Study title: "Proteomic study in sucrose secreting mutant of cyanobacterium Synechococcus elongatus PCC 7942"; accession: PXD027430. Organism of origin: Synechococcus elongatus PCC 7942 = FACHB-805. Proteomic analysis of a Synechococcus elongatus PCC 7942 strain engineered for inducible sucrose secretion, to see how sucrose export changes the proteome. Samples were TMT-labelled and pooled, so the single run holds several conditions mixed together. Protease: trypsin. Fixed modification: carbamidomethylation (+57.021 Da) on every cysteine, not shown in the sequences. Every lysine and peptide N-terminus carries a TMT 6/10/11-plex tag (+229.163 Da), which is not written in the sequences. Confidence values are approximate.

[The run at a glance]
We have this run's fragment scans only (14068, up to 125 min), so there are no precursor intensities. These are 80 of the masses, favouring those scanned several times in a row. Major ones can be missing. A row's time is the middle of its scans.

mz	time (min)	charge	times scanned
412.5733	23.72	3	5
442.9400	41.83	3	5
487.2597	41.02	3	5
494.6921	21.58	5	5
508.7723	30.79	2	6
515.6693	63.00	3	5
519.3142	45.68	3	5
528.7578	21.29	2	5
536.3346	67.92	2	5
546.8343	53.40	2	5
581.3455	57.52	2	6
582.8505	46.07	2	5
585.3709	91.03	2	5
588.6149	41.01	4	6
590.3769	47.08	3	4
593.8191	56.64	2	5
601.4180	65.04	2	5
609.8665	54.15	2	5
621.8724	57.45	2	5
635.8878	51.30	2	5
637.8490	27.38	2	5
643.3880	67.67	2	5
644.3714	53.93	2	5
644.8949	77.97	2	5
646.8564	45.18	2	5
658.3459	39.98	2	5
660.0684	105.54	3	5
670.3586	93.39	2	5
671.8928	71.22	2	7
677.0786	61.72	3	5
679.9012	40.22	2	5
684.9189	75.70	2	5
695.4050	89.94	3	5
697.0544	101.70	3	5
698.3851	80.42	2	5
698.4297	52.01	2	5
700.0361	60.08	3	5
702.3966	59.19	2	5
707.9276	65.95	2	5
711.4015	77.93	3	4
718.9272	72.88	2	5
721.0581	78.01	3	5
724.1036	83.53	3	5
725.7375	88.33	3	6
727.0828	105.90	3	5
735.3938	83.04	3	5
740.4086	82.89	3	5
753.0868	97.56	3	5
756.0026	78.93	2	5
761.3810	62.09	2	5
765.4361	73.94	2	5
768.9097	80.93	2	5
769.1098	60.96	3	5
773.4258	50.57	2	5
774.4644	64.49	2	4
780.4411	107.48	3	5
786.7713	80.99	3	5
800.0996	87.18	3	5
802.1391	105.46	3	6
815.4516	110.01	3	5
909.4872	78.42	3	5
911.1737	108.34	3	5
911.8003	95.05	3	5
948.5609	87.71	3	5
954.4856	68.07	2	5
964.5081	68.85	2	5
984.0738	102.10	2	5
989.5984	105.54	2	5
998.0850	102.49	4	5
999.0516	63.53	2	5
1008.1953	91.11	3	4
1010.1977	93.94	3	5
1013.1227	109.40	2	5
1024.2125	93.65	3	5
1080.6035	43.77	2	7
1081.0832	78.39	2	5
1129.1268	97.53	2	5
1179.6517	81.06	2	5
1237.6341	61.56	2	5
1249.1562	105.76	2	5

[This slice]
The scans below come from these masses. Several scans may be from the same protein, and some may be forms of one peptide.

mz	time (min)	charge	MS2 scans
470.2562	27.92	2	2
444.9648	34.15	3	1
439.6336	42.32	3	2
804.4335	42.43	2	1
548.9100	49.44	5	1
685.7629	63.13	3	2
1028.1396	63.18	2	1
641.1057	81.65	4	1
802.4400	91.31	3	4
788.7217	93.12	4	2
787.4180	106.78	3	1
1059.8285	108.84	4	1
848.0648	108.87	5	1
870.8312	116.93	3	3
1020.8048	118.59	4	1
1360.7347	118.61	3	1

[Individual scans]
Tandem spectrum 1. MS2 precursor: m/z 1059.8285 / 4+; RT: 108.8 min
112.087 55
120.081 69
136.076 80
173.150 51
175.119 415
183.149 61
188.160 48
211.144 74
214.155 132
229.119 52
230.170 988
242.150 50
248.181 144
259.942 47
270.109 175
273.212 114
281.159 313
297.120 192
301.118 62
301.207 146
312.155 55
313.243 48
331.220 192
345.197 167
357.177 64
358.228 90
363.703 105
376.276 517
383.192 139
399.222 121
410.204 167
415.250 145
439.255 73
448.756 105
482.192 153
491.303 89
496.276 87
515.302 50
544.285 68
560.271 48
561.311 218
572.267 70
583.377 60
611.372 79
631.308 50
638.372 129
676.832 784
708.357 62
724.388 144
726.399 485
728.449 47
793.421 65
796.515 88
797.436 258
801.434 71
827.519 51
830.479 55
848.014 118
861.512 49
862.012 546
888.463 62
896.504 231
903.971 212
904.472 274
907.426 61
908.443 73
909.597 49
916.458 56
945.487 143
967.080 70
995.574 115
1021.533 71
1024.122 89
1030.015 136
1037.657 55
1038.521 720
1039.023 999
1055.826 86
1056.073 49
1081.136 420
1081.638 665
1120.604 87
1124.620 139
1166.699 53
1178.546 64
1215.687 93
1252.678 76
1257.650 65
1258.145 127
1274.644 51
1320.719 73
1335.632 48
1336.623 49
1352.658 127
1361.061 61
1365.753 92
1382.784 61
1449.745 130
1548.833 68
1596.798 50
First choice: AGGPVDAVVEQLKPLLDPGDLIIDGGNSLFTDTERR (confident, 99%)
Peak annotations:
immonium R-NH3	112.087
immonium F	120.081
y1	175.119
internal PL-CO	183.149
internal PL	211.144
internal QL-CO	214.155
internal VE	229.119
cleaved tag	230.170
internal QL	242.150
internal DPG	270.109
a1	273.212
y4 2+	281.159
b1	301.207
internal PVD	312.155
y2	331.220
internal VEQ	357.177
b2	358.228
internal PVDA	383.192
internal AVVE	399.222
b3	415.250
internal PLLD	439.255
internal PGDLI	496.276
y4-NH3	544.285
y4	561.311
a5	583.377
b5	611.372
y12 2+	676.832
b6	726.399
internal EQLK	728.449
b7	797.436
b13 2+	862.012
b8	896.504
y16 2+	903.971
y16 2+ M+1	904.472
y7-NH3	907.426
b15 2+	967.080
b9	995.574
y19-NH3 2+	1030.015
y19 2+	1038.521
y19 2+ M+1	1039.023
b17 2+	1081.136
b17 2+ M+1	1081.638
b10	1124.620
b20 2+	1215.687
b11	1252.678
y23 2+	1257.650
y23 2+ M+1	1258.145
y12-NH3	1335.632
y12	1352.658
b12	1365.753

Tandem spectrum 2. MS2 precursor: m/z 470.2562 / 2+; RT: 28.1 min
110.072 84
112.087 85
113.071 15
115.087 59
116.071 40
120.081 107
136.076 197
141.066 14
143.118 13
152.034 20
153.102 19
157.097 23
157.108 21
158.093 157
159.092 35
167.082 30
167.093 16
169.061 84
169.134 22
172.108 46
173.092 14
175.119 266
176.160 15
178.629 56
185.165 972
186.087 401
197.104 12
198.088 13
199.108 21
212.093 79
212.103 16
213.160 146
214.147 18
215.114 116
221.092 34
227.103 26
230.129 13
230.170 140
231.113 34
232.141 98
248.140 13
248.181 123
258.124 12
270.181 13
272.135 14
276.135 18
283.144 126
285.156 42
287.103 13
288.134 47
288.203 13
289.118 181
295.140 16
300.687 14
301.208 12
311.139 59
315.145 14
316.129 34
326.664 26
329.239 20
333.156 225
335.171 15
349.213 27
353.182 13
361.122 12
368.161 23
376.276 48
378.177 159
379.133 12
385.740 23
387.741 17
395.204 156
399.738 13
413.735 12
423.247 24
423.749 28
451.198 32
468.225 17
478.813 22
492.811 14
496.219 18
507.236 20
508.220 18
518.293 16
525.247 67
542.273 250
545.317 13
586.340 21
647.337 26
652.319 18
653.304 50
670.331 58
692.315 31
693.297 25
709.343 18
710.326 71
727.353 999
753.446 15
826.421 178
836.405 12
First choice: no reliable match

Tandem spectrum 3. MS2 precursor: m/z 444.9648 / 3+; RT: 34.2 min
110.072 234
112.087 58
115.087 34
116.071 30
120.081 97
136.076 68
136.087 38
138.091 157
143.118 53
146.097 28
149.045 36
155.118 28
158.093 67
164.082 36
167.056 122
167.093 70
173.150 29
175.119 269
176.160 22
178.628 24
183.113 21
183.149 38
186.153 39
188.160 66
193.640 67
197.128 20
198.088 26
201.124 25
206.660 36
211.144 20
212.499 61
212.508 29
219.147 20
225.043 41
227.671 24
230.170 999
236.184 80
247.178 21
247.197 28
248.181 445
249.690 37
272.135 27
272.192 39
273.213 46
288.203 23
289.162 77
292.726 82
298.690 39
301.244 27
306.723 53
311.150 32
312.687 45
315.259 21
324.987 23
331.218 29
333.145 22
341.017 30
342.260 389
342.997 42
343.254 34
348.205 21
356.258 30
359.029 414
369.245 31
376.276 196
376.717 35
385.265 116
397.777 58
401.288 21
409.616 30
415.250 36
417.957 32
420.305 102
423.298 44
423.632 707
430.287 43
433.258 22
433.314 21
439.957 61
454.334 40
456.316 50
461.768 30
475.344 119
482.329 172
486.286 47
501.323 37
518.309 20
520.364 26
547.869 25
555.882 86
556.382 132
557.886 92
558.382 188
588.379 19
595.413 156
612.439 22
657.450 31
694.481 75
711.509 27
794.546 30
First choice: RILVM(ox)VK (probable, 90%)
Peak annotations:
immonium R-NH3	112.087
b1 2+	193.640
cleaved tag	230.170
b3 2+	306.723
b4 2+	356.258
y1	376.276
precursor-CH4SO 3+	423.632
y2	475.344
b2-NH3	482.329
y3-CH4SO	558.382
b3-NH3	595.413
b3	612.439
y4-CH4SO	657.450
b4-NH3	694.481
b4	711.509
b5-CH4SO	794.546

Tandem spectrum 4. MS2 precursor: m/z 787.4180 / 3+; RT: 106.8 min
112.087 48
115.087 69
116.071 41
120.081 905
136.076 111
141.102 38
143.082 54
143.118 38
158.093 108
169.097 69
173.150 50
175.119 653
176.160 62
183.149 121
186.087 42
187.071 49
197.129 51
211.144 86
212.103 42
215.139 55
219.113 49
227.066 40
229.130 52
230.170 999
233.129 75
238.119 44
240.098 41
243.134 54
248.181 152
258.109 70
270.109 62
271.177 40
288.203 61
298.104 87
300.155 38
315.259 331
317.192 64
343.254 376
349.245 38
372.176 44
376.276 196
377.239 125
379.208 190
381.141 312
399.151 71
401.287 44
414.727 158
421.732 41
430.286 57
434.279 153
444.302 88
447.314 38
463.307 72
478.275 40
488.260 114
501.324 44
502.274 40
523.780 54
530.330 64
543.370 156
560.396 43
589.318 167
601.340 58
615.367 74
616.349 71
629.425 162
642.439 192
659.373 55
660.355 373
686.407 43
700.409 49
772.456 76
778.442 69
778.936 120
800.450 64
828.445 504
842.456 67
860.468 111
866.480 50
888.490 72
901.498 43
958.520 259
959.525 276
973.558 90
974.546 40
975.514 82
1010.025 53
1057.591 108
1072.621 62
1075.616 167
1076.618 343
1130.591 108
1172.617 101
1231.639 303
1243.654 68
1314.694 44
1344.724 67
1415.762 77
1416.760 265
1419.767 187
First choice: FPDAPAFAAADVGEIEELIR (confident, 99%)
Peak annotations:
immonium R-NH3	112.087
immonium F	120.081
y1-NH3	158.093
y1	175.119
cleaved tag	230.170
internal AAD	258.109
y2-NH3	271.177
y2	288.203
internal GEI	300.155
a1	349.245
internal EIE	372.176
b1	377.239
y3	401.287
y4	530.330
b3	589.318
y5	659.373
b4	660.355
y6	772.456
a6	800.450
b6	828.445
y7	901.498
y8	958.520
b7	975.514
y9	1057.591
y10	1172.617
y11	1243.654
y12	1314.694
Looks chimeric with: ITGNASSIVANAAR, charge 2, m/z 787.45; its peaks: y3 317.192, b2 444.302, b3 501.324, y5 502.274, y6 601.340, b4 615.367, b5 686.407, b7 860.468, y9 888.490, y10 959.525, b8 973.558, b9 1072.621, y12 1130.591, y13 1231.639

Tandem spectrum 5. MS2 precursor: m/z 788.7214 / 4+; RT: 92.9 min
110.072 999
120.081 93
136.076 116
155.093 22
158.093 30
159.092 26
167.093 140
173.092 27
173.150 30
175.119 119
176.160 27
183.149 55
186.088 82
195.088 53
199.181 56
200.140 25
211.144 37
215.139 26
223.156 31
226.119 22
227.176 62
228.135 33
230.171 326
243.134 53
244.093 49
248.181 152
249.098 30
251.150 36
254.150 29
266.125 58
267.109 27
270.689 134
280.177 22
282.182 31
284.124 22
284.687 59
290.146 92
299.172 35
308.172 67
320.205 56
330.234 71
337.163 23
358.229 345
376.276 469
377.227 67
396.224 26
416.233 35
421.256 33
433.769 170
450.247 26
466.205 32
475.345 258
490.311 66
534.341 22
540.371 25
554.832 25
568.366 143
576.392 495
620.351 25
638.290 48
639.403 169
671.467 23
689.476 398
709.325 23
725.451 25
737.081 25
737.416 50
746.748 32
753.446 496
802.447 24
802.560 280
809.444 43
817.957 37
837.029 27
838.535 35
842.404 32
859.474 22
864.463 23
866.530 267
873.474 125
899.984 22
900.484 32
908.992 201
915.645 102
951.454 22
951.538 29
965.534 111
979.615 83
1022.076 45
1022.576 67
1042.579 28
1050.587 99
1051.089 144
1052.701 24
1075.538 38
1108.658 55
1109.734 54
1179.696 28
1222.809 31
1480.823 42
First choice: QPIANLLEATAEHQALLGHLLLTVK (confident, 99%)
Peak annotations:
immonium H	110.072
internal AN-CO	158.093
internal GH-CO	167.093
internal AT	173.092
internal PI-CO	183.149
internal AN	186.088
internal GH	195.088
internal LL-CO	199.181
internal NL-CO	200.140
internal PI	211.144
internal LT	215.139
internal HL-CO	223.156
internal LL	227.176
internal NL	228.135
cleaved tag	230.171
internal LE	243.134
internal EH-H2O	249.098
internal HL	251.150
internal HQ	266.125
internal EH	267.109
internal PIA	282.182
internal IAN	299.172
internal LGH	308.172
a1	330.234
internal HQA	337.163
b1	358.229
y1	376.276
internal PIAN	396.224
internal LLGH	421.256
internal HQAL	450.247
internal AEHQ	466.205
y2	475.345
a3	540.371
b3	568.366
y3	576.392
b4	639.403
y4-H2O	671.467
y4	689.476
a5	725.451
b5	753.446
y5	802.560
b13 2+	809.444
a6	838.535
b14-H2O 2+	864.463
b6	866.530
b14 2+	873.474
b15-H2O 2+	899.984
b15-NH3 2+	900.484
b15 2+	908.992
y6	915.645
b16 2+	965.534
b7	979.615
b17 2+	1022.076
b17 2+ M+1	1022.576
b18 2+	1050.587
b18 2+ M+1	1051.089
y7	1052.701
b8	1108.658
y8	1109.734
b9	1179.696
y9	1222.809
b12	1480.823

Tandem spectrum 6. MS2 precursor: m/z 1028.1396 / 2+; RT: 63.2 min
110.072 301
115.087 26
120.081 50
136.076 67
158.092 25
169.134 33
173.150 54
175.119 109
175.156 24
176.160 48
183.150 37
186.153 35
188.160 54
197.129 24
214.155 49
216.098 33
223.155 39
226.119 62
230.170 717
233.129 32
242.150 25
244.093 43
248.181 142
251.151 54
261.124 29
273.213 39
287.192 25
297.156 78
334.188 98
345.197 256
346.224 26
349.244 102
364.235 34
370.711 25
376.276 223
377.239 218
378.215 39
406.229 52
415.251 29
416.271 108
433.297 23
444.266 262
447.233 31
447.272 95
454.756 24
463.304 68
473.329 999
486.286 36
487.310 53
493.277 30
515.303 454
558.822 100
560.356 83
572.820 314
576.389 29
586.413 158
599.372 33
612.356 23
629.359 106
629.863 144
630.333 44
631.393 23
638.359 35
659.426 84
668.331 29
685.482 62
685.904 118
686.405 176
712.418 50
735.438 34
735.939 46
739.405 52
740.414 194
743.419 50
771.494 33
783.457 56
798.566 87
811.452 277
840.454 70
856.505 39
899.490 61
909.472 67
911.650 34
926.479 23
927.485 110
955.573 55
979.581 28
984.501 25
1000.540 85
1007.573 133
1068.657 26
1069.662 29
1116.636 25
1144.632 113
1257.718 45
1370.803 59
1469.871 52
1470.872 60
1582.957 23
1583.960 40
First choice: DVAPQAPVHILVIPK (confident, 99%)
Peak annotations:
immonium H	110.072
internal PV-CO	169.134
internal PV	197.129
internal HI-CO	223.155
internal PQ	226.119
cleaved tag	230.170
internal HI	251.151
internal APQ	297.156
internal PVH	334.188
b1	345.197
internal HIL	364.235
y1	376.276
a2	416.271
b2	444.266
internal PVHI	447.272
internal VHIL	463.304
y2	473.329
a3	487.310
internal PQAPV	493.277
b3	515.303
internal PVHIL	560.356
b9 2+	572.820
y3	586.413
b4	612.356
b10 2+	629.359
b10 2+ M+1	629.863
internal PQAPVH	630.333
internal PVHILV	659.426
y4	685.482
b11 2+	685.904
b11 2+ M+1	686.405
a5	712.418
b12 2+	735.438
b12 2+ M+1	735.939
b5	740.414
a6	783.457
y5	798.566
b6	811.452
y6	911.650
a8	979.581
b8	1007.573
a9	1116.636
b9	1144.632
b10	1257.718
b11	1370.803
b12	1469.871
b12 M+1	1470.872
b13	1582.957
b13 M+1	1583.960

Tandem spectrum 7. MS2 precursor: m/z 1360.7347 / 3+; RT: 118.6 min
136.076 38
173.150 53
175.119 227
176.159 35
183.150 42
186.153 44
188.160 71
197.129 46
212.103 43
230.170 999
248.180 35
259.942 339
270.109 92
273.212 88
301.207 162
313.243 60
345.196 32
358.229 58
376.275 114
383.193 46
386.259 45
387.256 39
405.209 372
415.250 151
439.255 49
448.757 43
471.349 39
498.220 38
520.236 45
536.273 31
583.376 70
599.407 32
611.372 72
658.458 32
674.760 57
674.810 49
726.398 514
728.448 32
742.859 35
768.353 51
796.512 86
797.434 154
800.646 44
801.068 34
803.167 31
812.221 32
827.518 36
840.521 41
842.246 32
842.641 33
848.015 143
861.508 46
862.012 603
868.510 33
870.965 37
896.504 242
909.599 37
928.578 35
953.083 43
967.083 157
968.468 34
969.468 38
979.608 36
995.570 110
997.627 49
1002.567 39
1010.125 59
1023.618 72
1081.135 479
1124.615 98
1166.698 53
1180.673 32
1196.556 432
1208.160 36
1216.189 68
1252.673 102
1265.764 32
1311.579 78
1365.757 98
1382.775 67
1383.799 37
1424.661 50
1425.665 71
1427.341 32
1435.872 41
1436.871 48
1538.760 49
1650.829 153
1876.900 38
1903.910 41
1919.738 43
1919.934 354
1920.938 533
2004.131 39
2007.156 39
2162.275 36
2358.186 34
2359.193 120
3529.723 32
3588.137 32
Relative to scan 1, the neutral mass is about 156.10 Da lighter. The peaks in common include scan 1's b9, b10, b11, b12, b13 2+, b15 2+, b17 2+ and y1. Shifted by that mass: that scan's y4 to 405.209 (y3 here), y12 to 1196.556 (y11 here).
First choice: AGGPVDAVVEQLKPLLDPGDLIIDGGNSLFTDTER (confident, 99%)
Peak annotations:
y1	175.119
internal PV	197.129
internal GGP	212.103
cleaved tag	230.170
internal DPG	270.109
a1	273.212
b1	301.207
b2	358.229
internal PVDA	383.193
a3	387.256
y3	405.209
b3	415.250
internal PLLD	439.255
internal LK	471.349
y4	520.236
a5	583.376
internal QLK	599.407
b5	611.372
b6	726.398
internal EQLK	728.448
y6	768.353
b7	797.434
b13 2+	862.012
a8	868.510
b8	896.504
b15 2+	967.083
y8	968.468
y8 M+1	969.468
b9	995.570
b16 2+	1023.618
b17 2+	1081.135
b10	1124.615
y11	1196.556
b11	1252.673
y12	1311.579
b12	1365.757
y13	1424.661
y13 M+1	1425.665
y15	1650.829
y18	1919.934
y18 M+1	1920.938
y22	2358.186

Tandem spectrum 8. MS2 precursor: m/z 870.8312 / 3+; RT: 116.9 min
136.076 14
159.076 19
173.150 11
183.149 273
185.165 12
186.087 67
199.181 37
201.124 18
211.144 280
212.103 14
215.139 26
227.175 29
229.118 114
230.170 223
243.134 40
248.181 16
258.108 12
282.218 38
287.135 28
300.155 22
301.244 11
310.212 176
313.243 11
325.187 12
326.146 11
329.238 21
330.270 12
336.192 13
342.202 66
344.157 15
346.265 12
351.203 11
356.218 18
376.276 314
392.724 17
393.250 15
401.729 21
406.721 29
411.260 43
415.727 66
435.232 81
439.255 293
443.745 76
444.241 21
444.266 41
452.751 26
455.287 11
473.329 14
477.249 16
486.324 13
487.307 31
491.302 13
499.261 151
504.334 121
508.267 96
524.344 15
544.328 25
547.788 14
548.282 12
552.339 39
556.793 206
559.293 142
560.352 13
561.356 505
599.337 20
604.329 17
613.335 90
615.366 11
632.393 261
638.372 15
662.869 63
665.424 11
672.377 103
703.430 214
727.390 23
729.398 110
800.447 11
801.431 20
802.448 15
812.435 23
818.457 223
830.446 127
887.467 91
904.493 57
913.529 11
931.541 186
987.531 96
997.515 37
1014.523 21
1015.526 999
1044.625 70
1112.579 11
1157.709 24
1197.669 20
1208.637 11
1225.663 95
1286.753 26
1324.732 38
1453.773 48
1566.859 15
First choice: VDDLGTGQPLVELILDAAGQK (possible, 50%) or VDDLGTGQPLVELIIDAAGQK (possible, 50%)
Peak annotations (top candidate):
internal GT	159.076
internal PL-CO	183.149
internal GQ	186.087
internal LI-CO	199.181
internal DL-CO	201.124
internal PL	211.144
internal EL-CO	215.139
internal LI	227.175
internal DL	229.118
cleaved tag	230.170
internal EL	243.134
internal DAA	258.108
internal TGQ	287.135
internal LDA	300.155
a1	301.244
internal PLV	310.212
b1	329.238
internal LVE	342.202
internal GTGQ	344.157
internal ELI	356.218
y1	376.276
internal PLVE	439.255
b2	444.266
internal LVEL	455.287
y2-H2O	486.324
y2-NH3	487.307
y2	504.334
y3-NH3	544.328
internal PLVEL	552.339
b3	559.293
y3	561.356
y4-NH3	615.366
y4	632.393
internal PLVELI	665.424
b4	672.377
y5	703.430
b5	729.398
y6-H2O	800.447
y6-NH3	801.431
a6	802.448
b6-H2O	812.435
y6	818.457
b6	830.446
b7	887.467
y7-H2O	913.529
y7	931.541
a8	987.531
b8-H2O	997.515
b8	1015.526
y8	1044.625
b9	1112.579
y9	1157.709
a10	1197.669
b10-NH3	1208.637
b10	1225.663
y10	1286.753
b11	1324.732
b12	1453.773
b13	1566.859

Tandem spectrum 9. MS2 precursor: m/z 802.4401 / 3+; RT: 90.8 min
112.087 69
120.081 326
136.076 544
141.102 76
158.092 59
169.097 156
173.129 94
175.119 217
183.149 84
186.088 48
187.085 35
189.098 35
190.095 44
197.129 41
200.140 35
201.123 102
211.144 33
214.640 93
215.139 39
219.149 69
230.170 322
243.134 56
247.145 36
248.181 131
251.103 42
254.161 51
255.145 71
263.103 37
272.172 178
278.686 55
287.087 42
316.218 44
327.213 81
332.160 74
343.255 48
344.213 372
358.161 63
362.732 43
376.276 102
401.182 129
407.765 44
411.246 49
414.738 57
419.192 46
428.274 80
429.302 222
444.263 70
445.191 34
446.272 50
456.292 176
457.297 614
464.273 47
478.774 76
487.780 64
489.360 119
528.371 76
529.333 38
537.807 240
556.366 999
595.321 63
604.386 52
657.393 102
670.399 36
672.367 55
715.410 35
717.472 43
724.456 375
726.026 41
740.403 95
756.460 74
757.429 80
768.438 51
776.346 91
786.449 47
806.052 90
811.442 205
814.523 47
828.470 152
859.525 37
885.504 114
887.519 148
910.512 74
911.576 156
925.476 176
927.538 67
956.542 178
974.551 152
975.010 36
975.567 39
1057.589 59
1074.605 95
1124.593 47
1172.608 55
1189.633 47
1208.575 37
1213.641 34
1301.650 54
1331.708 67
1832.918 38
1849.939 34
First choice: NIVPAYSLEDFVASLERPR (confident, 99%)
Peak annotations:
immonium R-NH3	112.087
immonium F	120.081
immonium Y	136.076
internal PA-CO	141.102
y1-NH3	158.092
internal PA	169.097
internal SL-CO	173.129
y1	175.119
internal VP	197.129
internal SL	201.123
y3 2+	214.640
internal LE-CO	215.139
internal FV-CO	219.149
cleaved tag	230.170
internal LE	243.134
internal FV	247.145
internal YS	251.103
y2-H2O	254.161
y2-NH3	255.145
internal DF	263.103
y2	272.172
a1	316.218
internal PAY	332.160
b1	344.213
internal LED	358.161
y3-NH3	411.246
y7 2+	414.738
internal PAYS	419.192
y3	428.274
a2	429.302
internal SLED	445.191
b2	457.297
y8 2+	464.273
a3	528.371
y9 2+	537.807
b3	556.366
y10 2+	595.321
y5	670.399
b5	724.456
y6-NH3	740.403
y6	757.429
y7-NH3	811.442
y7	828.470
a6	859.525
b6	887.519
y8-NH3	910.512
y16 2+	925.476
y8	927.538
b7-H2O	956.542
b7	974.551
y17 2+	975.010
y9-NH3	1057.589
y9	1074.605
y10-NH3	1172.608
y10	1189.633
y11-NH3	1301.650
b10	1331.708
y16-NH3	1832.918
y16	1849.939
Looks chimeric with: LWQVEAQEAPIPPLDLK, charge 3, m/z 802.47; its peaks: y1 376.276, y2 489.360, b2 529.333, y3 604.386, b3 657.393, y4 717.472, b4 756.460, y5 814.523, b5 885.504, y6 911.576, b8 1213.641

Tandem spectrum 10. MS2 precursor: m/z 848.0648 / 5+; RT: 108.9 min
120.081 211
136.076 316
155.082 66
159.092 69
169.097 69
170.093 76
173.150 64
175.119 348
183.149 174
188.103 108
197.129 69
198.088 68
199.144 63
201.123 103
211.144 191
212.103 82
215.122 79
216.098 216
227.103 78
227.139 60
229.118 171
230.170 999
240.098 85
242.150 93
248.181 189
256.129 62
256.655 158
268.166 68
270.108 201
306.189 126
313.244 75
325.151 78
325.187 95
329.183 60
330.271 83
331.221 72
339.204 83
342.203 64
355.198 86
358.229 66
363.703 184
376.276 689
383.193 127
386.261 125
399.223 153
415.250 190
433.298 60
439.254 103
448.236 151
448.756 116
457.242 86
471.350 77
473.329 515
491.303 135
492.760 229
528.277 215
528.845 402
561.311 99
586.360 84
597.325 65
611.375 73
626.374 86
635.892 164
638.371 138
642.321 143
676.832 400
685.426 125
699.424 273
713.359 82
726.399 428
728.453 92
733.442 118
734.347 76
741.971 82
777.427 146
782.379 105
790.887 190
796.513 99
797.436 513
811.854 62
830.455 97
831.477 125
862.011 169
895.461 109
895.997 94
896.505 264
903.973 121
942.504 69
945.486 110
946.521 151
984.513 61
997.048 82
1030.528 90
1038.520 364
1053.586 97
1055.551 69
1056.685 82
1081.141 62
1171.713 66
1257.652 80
Same neutral mass as scan 1, at another charge and at about the same time. Shared peaks include scan 1's b17 2+, y1, y2, y4, y12 2+, y16 2+, y19 2+ and y23 2+.
First choice: AGGPVDAVVEQLKPLLDPGDLIIDGGNSLFTDTERR (probable, 90%)
Peak annotations:
immonium F	120.081
y1	175.119
internal GGP	212.103
cleaved tag	230.170
internal DPG	270.108
y2	331.221
internal LLD	342.203
b2	358.229
internal PVDA	383.193
internal AVVE	399.223
b3	415.250
internal PLLD	439.254
y4	561.311
b5	611.375
y12 2+	676.832
b6	726.399
internal EQLK	728.453
y13 2+	734.347
y14-NH3 2+	782.379
y14 2+	790.887
b7	797.436
b13 2+	862.011
y16-NH3 2+	895.461
b8	896.505
y16 2+	903.973
y19 2+	1038.520
b17 2+	1081.141
y23 2+	1257.652

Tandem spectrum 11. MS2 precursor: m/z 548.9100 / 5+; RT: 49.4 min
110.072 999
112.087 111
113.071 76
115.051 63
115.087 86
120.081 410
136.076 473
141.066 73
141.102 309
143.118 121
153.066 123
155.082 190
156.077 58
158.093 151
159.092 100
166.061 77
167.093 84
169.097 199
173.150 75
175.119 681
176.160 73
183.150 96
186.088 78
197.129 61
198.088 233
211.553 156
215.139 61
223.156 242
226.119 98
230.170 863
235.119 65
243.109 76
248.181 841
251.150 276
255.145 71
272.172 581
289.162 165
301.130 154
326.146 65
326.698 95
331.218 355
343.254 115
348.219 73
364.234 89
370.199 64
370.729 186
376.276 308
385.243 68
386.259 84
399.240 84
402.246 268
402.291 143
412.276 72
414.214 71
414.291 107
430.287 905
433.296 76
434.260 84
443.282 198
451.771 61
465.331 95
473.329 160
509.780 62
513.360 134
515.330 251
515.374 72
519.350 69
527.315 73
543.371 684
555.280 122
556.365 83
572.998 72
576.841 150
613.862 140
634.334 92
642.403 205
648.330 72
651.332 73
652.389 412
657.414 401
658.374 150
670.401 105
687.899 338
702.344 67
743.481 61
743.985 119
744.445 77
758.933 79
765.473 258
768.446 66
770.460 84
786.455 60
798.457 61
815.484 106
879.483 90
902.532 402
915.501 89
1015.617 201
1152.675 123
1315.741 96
First choice: TVINTGPAGGQTVYHLHIHLLGGR (confident, 99%)
Peak annotations:
immonium H	110.072
immonium R-NH3	112.087
internal GG	115.051
immonium Y	136.076
internal PA-CO	141.102
internal GP	155.082
y1-NH3	158.093
internal PA	169.097
y1	175.119
internal GQ	186.088
internal HL-CO	223.156
internal GPA	226.119
cleaved tag	230.170
internal GGQ	243.109
internal HL	251.150
y3	289.162
internal YH	301.130
y6 2+	326.698
b1	331.218
internal LHI	364.234
y4	402.246
a2	402.291
b2-H2O	412.276
internal YHL	414.214
b2	430.287
y8 2+	451.771
y5	515.330
a3	515.374
b3	543.371
y10 2+	576.841
y6	652.389
b4	657.414
y11 2+	658.374
y7	765.473
b6-NH3	798.457
b6	815.484
y16 2+	879.483
y8	902.532
y9	1015.617
y10	1152.675
y11	1315.741
Looks chimeric with: LAVEAGSSFGWHR, charge 3, m/z 549.29; its peaks: b2 414.291, b3 513.360, y4 555.280, b4 642.403, y5 702.344, b6 770.460

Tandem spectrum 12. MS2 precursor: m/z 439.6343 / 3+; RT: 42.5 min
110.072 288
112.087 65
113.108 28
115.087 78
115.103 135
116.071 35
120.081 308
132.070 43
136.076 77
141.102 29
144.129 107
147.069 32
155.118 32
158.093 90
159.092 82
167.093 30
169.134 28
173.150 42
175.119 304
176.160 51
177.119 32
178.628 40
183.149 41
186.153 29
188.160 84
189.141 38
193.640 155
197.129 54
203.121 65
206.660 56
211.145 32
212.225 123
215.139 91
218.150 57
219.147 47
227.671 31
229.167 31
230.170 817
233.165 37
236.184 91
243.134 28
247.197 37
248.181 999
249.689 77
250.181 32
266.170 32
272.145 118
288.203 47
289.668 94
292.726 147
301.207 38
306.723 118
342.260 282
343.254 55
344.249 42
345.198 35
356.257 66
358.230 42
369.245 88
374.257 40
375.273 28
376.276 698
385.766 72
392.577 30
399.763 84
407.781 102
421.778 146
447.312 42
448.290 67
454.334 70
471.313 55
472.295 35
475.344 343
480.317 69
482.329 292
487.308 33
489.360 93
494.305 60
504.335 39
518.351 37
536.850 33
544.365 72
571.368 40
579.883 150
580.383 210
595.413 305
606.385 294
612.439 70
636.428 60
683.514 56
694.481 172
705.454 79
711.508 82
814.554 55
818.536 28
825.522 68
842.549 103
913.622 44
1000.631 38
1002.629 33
Relative to scan 3, the neutral mass is about 15.99 Da lighter. Shared peaks include scan 3's b1 2+, b3, b3 2+, b4, b4 2+, y1 and y2.
First choice: RILVMVK (confident, 99%)
Peak annotations:
immonium R-NH3	112.087
b1 2+	193.640
cleaved tag	230.170
b2 2+	250.181
b3 2+	306.723
b4 2+	356.257
y1	376.276
b5 2+	421.778
b6 2+	471.313
y2	475.344
b2-NH3	482.329
b3-NH3	595.413
y3	606.385
b3	612.439
a4	683.514
b4-NH3	694.481
y4	705.454
b4	711.508
a5	814.554
y5	818.536
b5-NH3	825.522
b5	842.549

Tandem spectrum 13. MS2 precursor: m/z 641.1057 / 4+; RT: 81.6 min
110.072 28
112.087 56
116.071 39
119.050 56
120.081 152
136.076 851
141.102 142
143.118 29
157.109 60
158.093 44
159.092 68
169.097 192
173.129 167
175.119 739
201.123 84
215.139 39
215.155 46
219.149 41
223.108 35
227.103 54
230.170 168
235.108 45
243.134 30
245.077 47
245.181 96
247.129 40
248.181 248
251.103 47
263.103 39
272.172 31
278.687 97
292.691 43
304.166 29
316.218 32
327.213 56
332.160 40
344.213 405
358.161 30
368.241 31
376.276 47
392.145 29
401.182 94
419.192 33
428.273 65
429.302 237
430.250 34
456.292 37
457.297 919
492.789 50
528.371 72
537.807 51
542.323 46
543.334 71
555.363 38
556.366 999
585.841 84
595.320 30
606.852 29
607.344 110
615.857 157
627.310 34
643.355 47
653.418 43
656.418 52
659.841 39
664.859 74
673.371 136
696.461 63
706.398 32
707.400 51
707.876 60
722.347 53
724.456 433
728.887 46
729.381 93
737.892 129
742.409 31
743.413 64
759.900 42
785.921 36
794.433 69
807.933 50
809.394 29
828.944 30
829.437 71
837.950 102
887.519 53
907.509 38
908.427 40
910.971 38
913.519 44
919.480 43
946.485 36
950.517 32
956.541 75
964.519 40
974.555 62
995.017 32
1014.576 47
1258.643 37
Against scan 9, the neutral mass is about 156.10 Da heavier. The peaks in common include that scan's b1, b2, b3, b5, b6, b7 and y1. Moved by the same mass, divided by the ion's charge: scan 9's y2 to 428.273 (y3 here), y3 2+ to 292.691 (y4 2+ here), y7 2+ to 492.789 (y8 2+ here), y8 2+ to 542.323 (y9 2+ here), y9 2+ to 615.857 (y10 2+ here).
First choice: NIVPAYSLEDFVASLERPRR (confident, 99%)
Peak annotations:
immonium R-NH3	112.087
immonium F	120.081
immonium Y	136.076
internal PA-CO	141.102
y1-H2O	157.109
y1-NH3	158.093
internal PA	169.097
internal SL-CO	173.129
y1	175.119
internal SL	201.123
internal LE-CO	215.139
internal YS-CO	223.108
cleaved tag	230.170
internal AY	235.108
internal LE	243.134
internal ED	245.077
internal YS	251.103
internal DF	263.103
y4 2+	292.691
a1	316.218
internal PAY	332.160
b1	344.213
internal LED	358.161
internal EDF	392.145
internal PAYS	419.192
y3	428.273
a2	429.302
b2	457.297
y8 2+	492.789
a3	528.371
y9 2+	542.323
b3	556.366
y10-H2O 2+	606.852
y10-NH3 2+	607.344
y10 2+	615.857
b4	653.418
y11-NH3 2+	664.859
y11 2+	673.371
a5	696.461
b5	724.456
y12-H2O 2+	728.887
y12-NH3 2+	729.381
y12 2+	737.892
y13-NH3 2+	785.921
y13 2+	794.433
y14-H2O 2+	828.944
y14-NH3 2+	829.437
y14 2+	837.950
b6	887.519
y15-NH3 2+	910.971
y15 2+	919.480
y16-NH3 2+	946.485
b7-H2O	956.541
b7	974.555
y17-NH3 2+	995.017
Looks chimeric with: AEILQEVWGYTPER, charge 3, m/z 640.67; its peaks: b2 430.250, b3 543.334, b4 656.418, y6 722.347, y7 908.427, b6 913.519

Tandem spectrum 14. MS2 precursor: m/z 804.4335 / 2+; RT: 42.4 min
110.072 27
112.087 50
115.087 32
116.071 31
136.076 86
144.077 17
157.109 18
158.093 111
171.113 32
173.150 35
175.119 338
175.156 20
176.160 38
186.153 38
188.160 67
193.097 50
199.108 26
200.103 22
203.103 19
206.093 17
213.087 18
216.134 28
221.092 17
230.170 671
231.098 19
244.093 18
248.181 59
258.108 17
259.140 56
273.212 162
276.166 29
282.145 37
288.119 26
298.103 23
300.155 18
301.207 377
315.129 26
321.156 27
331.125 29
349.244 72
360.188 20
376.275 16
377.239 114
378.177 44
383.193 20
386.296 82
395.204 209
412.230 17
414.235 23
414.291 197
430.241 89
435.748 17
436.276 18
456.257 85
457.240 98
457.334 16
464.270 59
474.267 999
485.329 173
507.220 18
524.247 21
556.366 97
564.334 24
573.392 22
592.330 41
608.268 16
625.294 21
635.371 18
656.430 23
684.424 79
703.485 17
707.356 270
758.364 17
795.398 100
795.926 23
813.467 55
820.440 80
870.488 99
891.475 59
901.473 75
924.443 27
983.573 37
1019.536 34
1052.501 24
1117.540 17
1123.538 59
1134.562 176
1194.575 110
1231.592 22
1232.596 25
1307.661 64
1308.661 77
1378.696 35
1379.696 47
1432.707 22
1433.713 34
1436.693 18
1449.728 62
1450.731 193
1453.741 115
First choice: AIAAQEGLTEGYR (confident, 99%)
Peak annotations:
immonium R-NH3	112.087
immonium Y	136.076
y1-H2O	157.109
y1-NH3	158.093
y1	175.119
cleaved tag	230.170
a1	273.212
internal EGL-H2O	282.145
internal TEG	288.119
internal EGL	300.155
b1	301.207
internal QEG	315.129
y2-NH3	321.156
y3-NH3	378.177
a2	386.296
y3	395.204
b2	414.291
a3	457.334
b3	485.329
y4-NH3	507.220
y4	524.247
b4	556.366
y5-NH3	608.268
y5	625.294
a5	656.430
b5	684.424
y7	795.398
precursor-NH3 2+	795.926
b6	813.467
b7	870.488
y8	924.443
b8	983.573
y9	1052.501
y10	1123.538
y11	1194.575
y12	1307.661
y12 M+1	1308.661
Looks chimeric with: FSQDLAQDPTTR, charge 2, m/z 804.41; its peaks: y2 276.166, b2 464.270, y4 474.267, b3 592.330, b4 707.356, b5 820.440, b6 891.475, y8 901.473, b7 1019.536, b8 1134.562, y11 1231.592, b11 1433.713

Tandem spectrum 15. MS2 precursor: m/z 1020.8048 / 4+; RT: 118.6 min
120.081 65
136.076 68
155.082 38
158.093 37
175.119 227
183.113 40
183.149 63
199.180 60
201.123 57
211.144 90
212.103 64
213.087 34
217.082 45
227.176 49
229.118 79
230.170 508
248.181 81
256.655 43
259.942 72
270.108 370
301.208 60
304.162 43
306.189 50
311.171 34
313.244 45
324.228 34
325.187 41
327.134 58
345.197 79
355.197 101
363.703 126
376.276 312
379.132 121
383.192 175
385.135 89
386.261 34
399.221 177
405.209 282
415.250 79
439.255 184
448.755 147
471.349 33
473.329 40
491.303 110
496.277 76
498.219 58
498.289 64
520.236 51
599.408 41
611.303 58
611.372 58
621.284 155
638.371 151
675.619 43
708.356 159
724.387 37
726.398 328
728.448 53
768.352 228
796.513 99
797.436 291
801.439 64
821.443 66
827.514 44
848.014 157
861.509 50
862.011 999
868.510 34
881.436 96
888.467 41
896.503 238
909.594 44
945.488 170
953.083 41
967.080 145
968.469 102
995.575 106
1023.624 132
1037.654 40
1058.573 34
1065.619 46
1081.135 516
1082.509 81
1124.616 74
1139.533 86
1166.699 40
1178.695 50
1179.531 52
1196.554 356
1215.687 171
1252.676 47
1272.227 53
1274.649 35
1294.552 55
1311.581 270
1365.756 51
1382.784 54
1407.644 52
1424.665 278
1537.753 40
Same neutral mass as scan 7, in a different charge state and at about the same time. Recurring here: that scan's y1, y3, y4, y6, y8, y11, y12 and y13.
First choice: AGGPVDAVVEQLKPLLDPGDLIIDGGNSLFTDTER (confident, 99%)
Peak annotations:
immonium F	120.081
internal GP	155.082
y1-NH3	158.093
y1	175.119
internal SL-H2O	183.113
internal PL-CO	183.149
internal LL-CO	199.180
internal SL	201.123
internal PL	211.144
internal GGP	212.103
internal DP	213.087
internal TD	217.082
internal LL	227.176
internal VE	229.118
cleaved tag	230.170
internal DPG	270.108
b1	301.208
y2	304.162
internal GGPV	311.171
internal PLL	324.228
internal PVDA	383.192
internal DPGD	385.135
internal AVVE	399.221
y3	405.209
b3	415.250
internal PLLD	439.255
internal LK	471.349
internal PGDLI	496.277
y4	520.236
internal QLK	599.408
b5	611.372
y5	621.284
b6	726.398
internal EQLK	728.448
y6	768.352
b7	797.436
b13 2+	862.011
a8	868.510
y7	881.436
b8	896.503
b15 2+	967.080
y8	968.469
b9	995.575
b16 2+	1023.624
b17 2+	1081.135
y9	1082.509
b10	1124.616
y10	1139.533
y11-NH3	1179.531
y11	1196.554
b20 2+	1215.687
b11	1252.676
b21 2+	1272.227
y12-NH3	1294.552
y12	1311.581
b12	1365.756
y13-NH3	1407.644
y13	1424.665
y14	1537.753

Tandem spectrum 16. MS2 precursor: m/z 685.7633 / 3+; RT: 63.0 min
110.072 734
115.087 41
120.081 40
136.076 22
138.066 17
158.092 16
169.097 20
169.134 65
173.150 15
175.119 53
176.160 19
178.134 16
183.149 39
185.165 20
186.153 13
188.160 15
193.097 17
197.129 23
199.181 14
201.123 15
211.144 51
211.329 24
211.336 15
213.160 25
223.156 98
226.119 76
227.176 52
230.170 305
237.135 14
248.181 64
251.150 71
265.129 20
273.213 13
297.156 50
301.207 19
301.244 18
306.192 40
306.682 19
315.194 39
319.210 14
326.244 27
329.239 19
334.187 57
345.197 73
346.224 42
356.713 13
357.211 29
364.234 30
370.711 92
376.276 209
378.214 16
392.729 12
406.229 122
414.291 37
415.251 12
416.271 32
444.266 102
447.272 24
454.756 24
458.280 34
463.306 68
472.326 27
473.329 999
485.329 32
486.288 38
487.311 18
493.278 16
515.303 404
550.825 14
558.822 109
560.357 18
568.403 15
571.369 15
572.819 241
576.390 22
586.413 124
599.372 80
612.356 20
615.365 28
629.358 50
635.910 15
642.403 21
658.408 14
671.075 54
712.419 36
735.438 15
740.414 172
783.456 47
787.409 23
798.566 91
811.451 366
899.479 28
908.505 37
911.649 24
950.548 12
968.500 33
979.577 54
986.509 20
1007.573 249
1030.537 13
Same neutral mass as scan 6, at another charge and at about the same time. Recurring here: that scan's b9 2+, b10 2+, b12 2+, y1, y2, y3, y5 and y6.
First choice: DVAPQAPVHILVIPK (confident, 99%)
Peak annotations:
immonium H	110.072
internal AP	169.097
internal PV-CO	169.134
internal IP-CO	183.149
internal LV-CO	185.165
internal PV	197.129
internal IL-CO	199.181
internal IP	211.144
internal LV	213.160
internal HI-CO	223.156
internal PQ	226.119
internal IL	227.176
cleaved tag	230.170
internal VH	237.135
internal HI	251.150
internal APQ	297.156
internal ILV	326.244
internal PVH	334.187
b1	345.197
internal HIL	364.234
y1	376.276
a2	416.271
b2	444.266
internal PVHI	447.272
internal VHIL	463.306
y2	473.329
a3	487.311
internal PQAPV	493.278
b3	515.303
internal PVHIL	560.357
y3-H2O	568.403
b9 2+	572.819
y3	586.413
b4	612.356
b10 2+	629.358
a5	712.419
b12 2+	735.438
b5	740.414
a6	783.456
y5	798.566
b6	811.451
b7	908.505
y6	911.649
a8	979.577
b8	1007.573

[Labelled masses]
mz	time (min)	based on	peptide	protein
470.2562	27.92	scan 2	not assigned	-
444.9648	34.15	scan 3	RILVM(ox)VK	gnd
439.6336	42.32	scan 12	RILVMVK	gnd
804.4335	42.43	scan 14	AIAAQEGLTEGYR	Synpcc7942_1390
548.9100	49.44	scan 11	TVINTGPAGGQTVYHLHIHLLGGR	Synpcc7942_1390
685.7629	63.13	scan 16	DVAPQAPVHILVIPK	Synpcc7942_1390
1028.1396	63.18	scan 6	DVAPQAPVHILVIPK	Synpcc7942_1390
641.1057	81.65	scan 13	NIVPAYSLEDFVASLERPRR	gnd
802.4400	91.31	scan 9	NIVPAYSLEDFVASLERPR	gnd
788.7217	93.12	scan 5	QPIANLLEATAEHQALLGHLLLTVK	Synpcc7942_1390
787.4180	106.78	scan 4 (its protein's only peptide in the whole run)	FPDAPAFAAADVGEIEELIR	end3 (rests on one peptide)
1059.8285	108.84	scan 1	AGGPVDAVVEQLKPLLDPGDLIIDGGNSLFTDTERR	gnd
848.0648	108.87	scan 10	AGGPVDAVVEQLKPLLDPGDLIIDGGNSLFTDTERR	gnd
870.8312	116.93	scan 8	VDDLGTGQPLVELILDAAGQK (I or L uncertain)	gnd
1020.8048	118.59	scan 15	AGGPVDAVVEQLKPLLDPGDLIIDGGNSLFTDTER	gnd
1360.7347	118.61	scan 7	AGGPVDAVVEQLKPLLDPGDLIIDGGNSLFTDTER	gnd

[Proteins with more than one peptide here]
- Scans 1, 3, 7, 8, 9, 10, 12, 13 and 15: 6 peptides of 6-phosphogluconate dehydrogenase, decarboxylating (gnd, P21577). These scans cover residues 51-112 and 243-263 of its 471 residues.
- Scans 5, 6, 11, 14 and 16: 4 peptides of Uncharacterized HIT-like protein Synpcc7942_1390 (Synpcc7942_1390, P32084). These scans cover residues 31-107 of its 114 residues.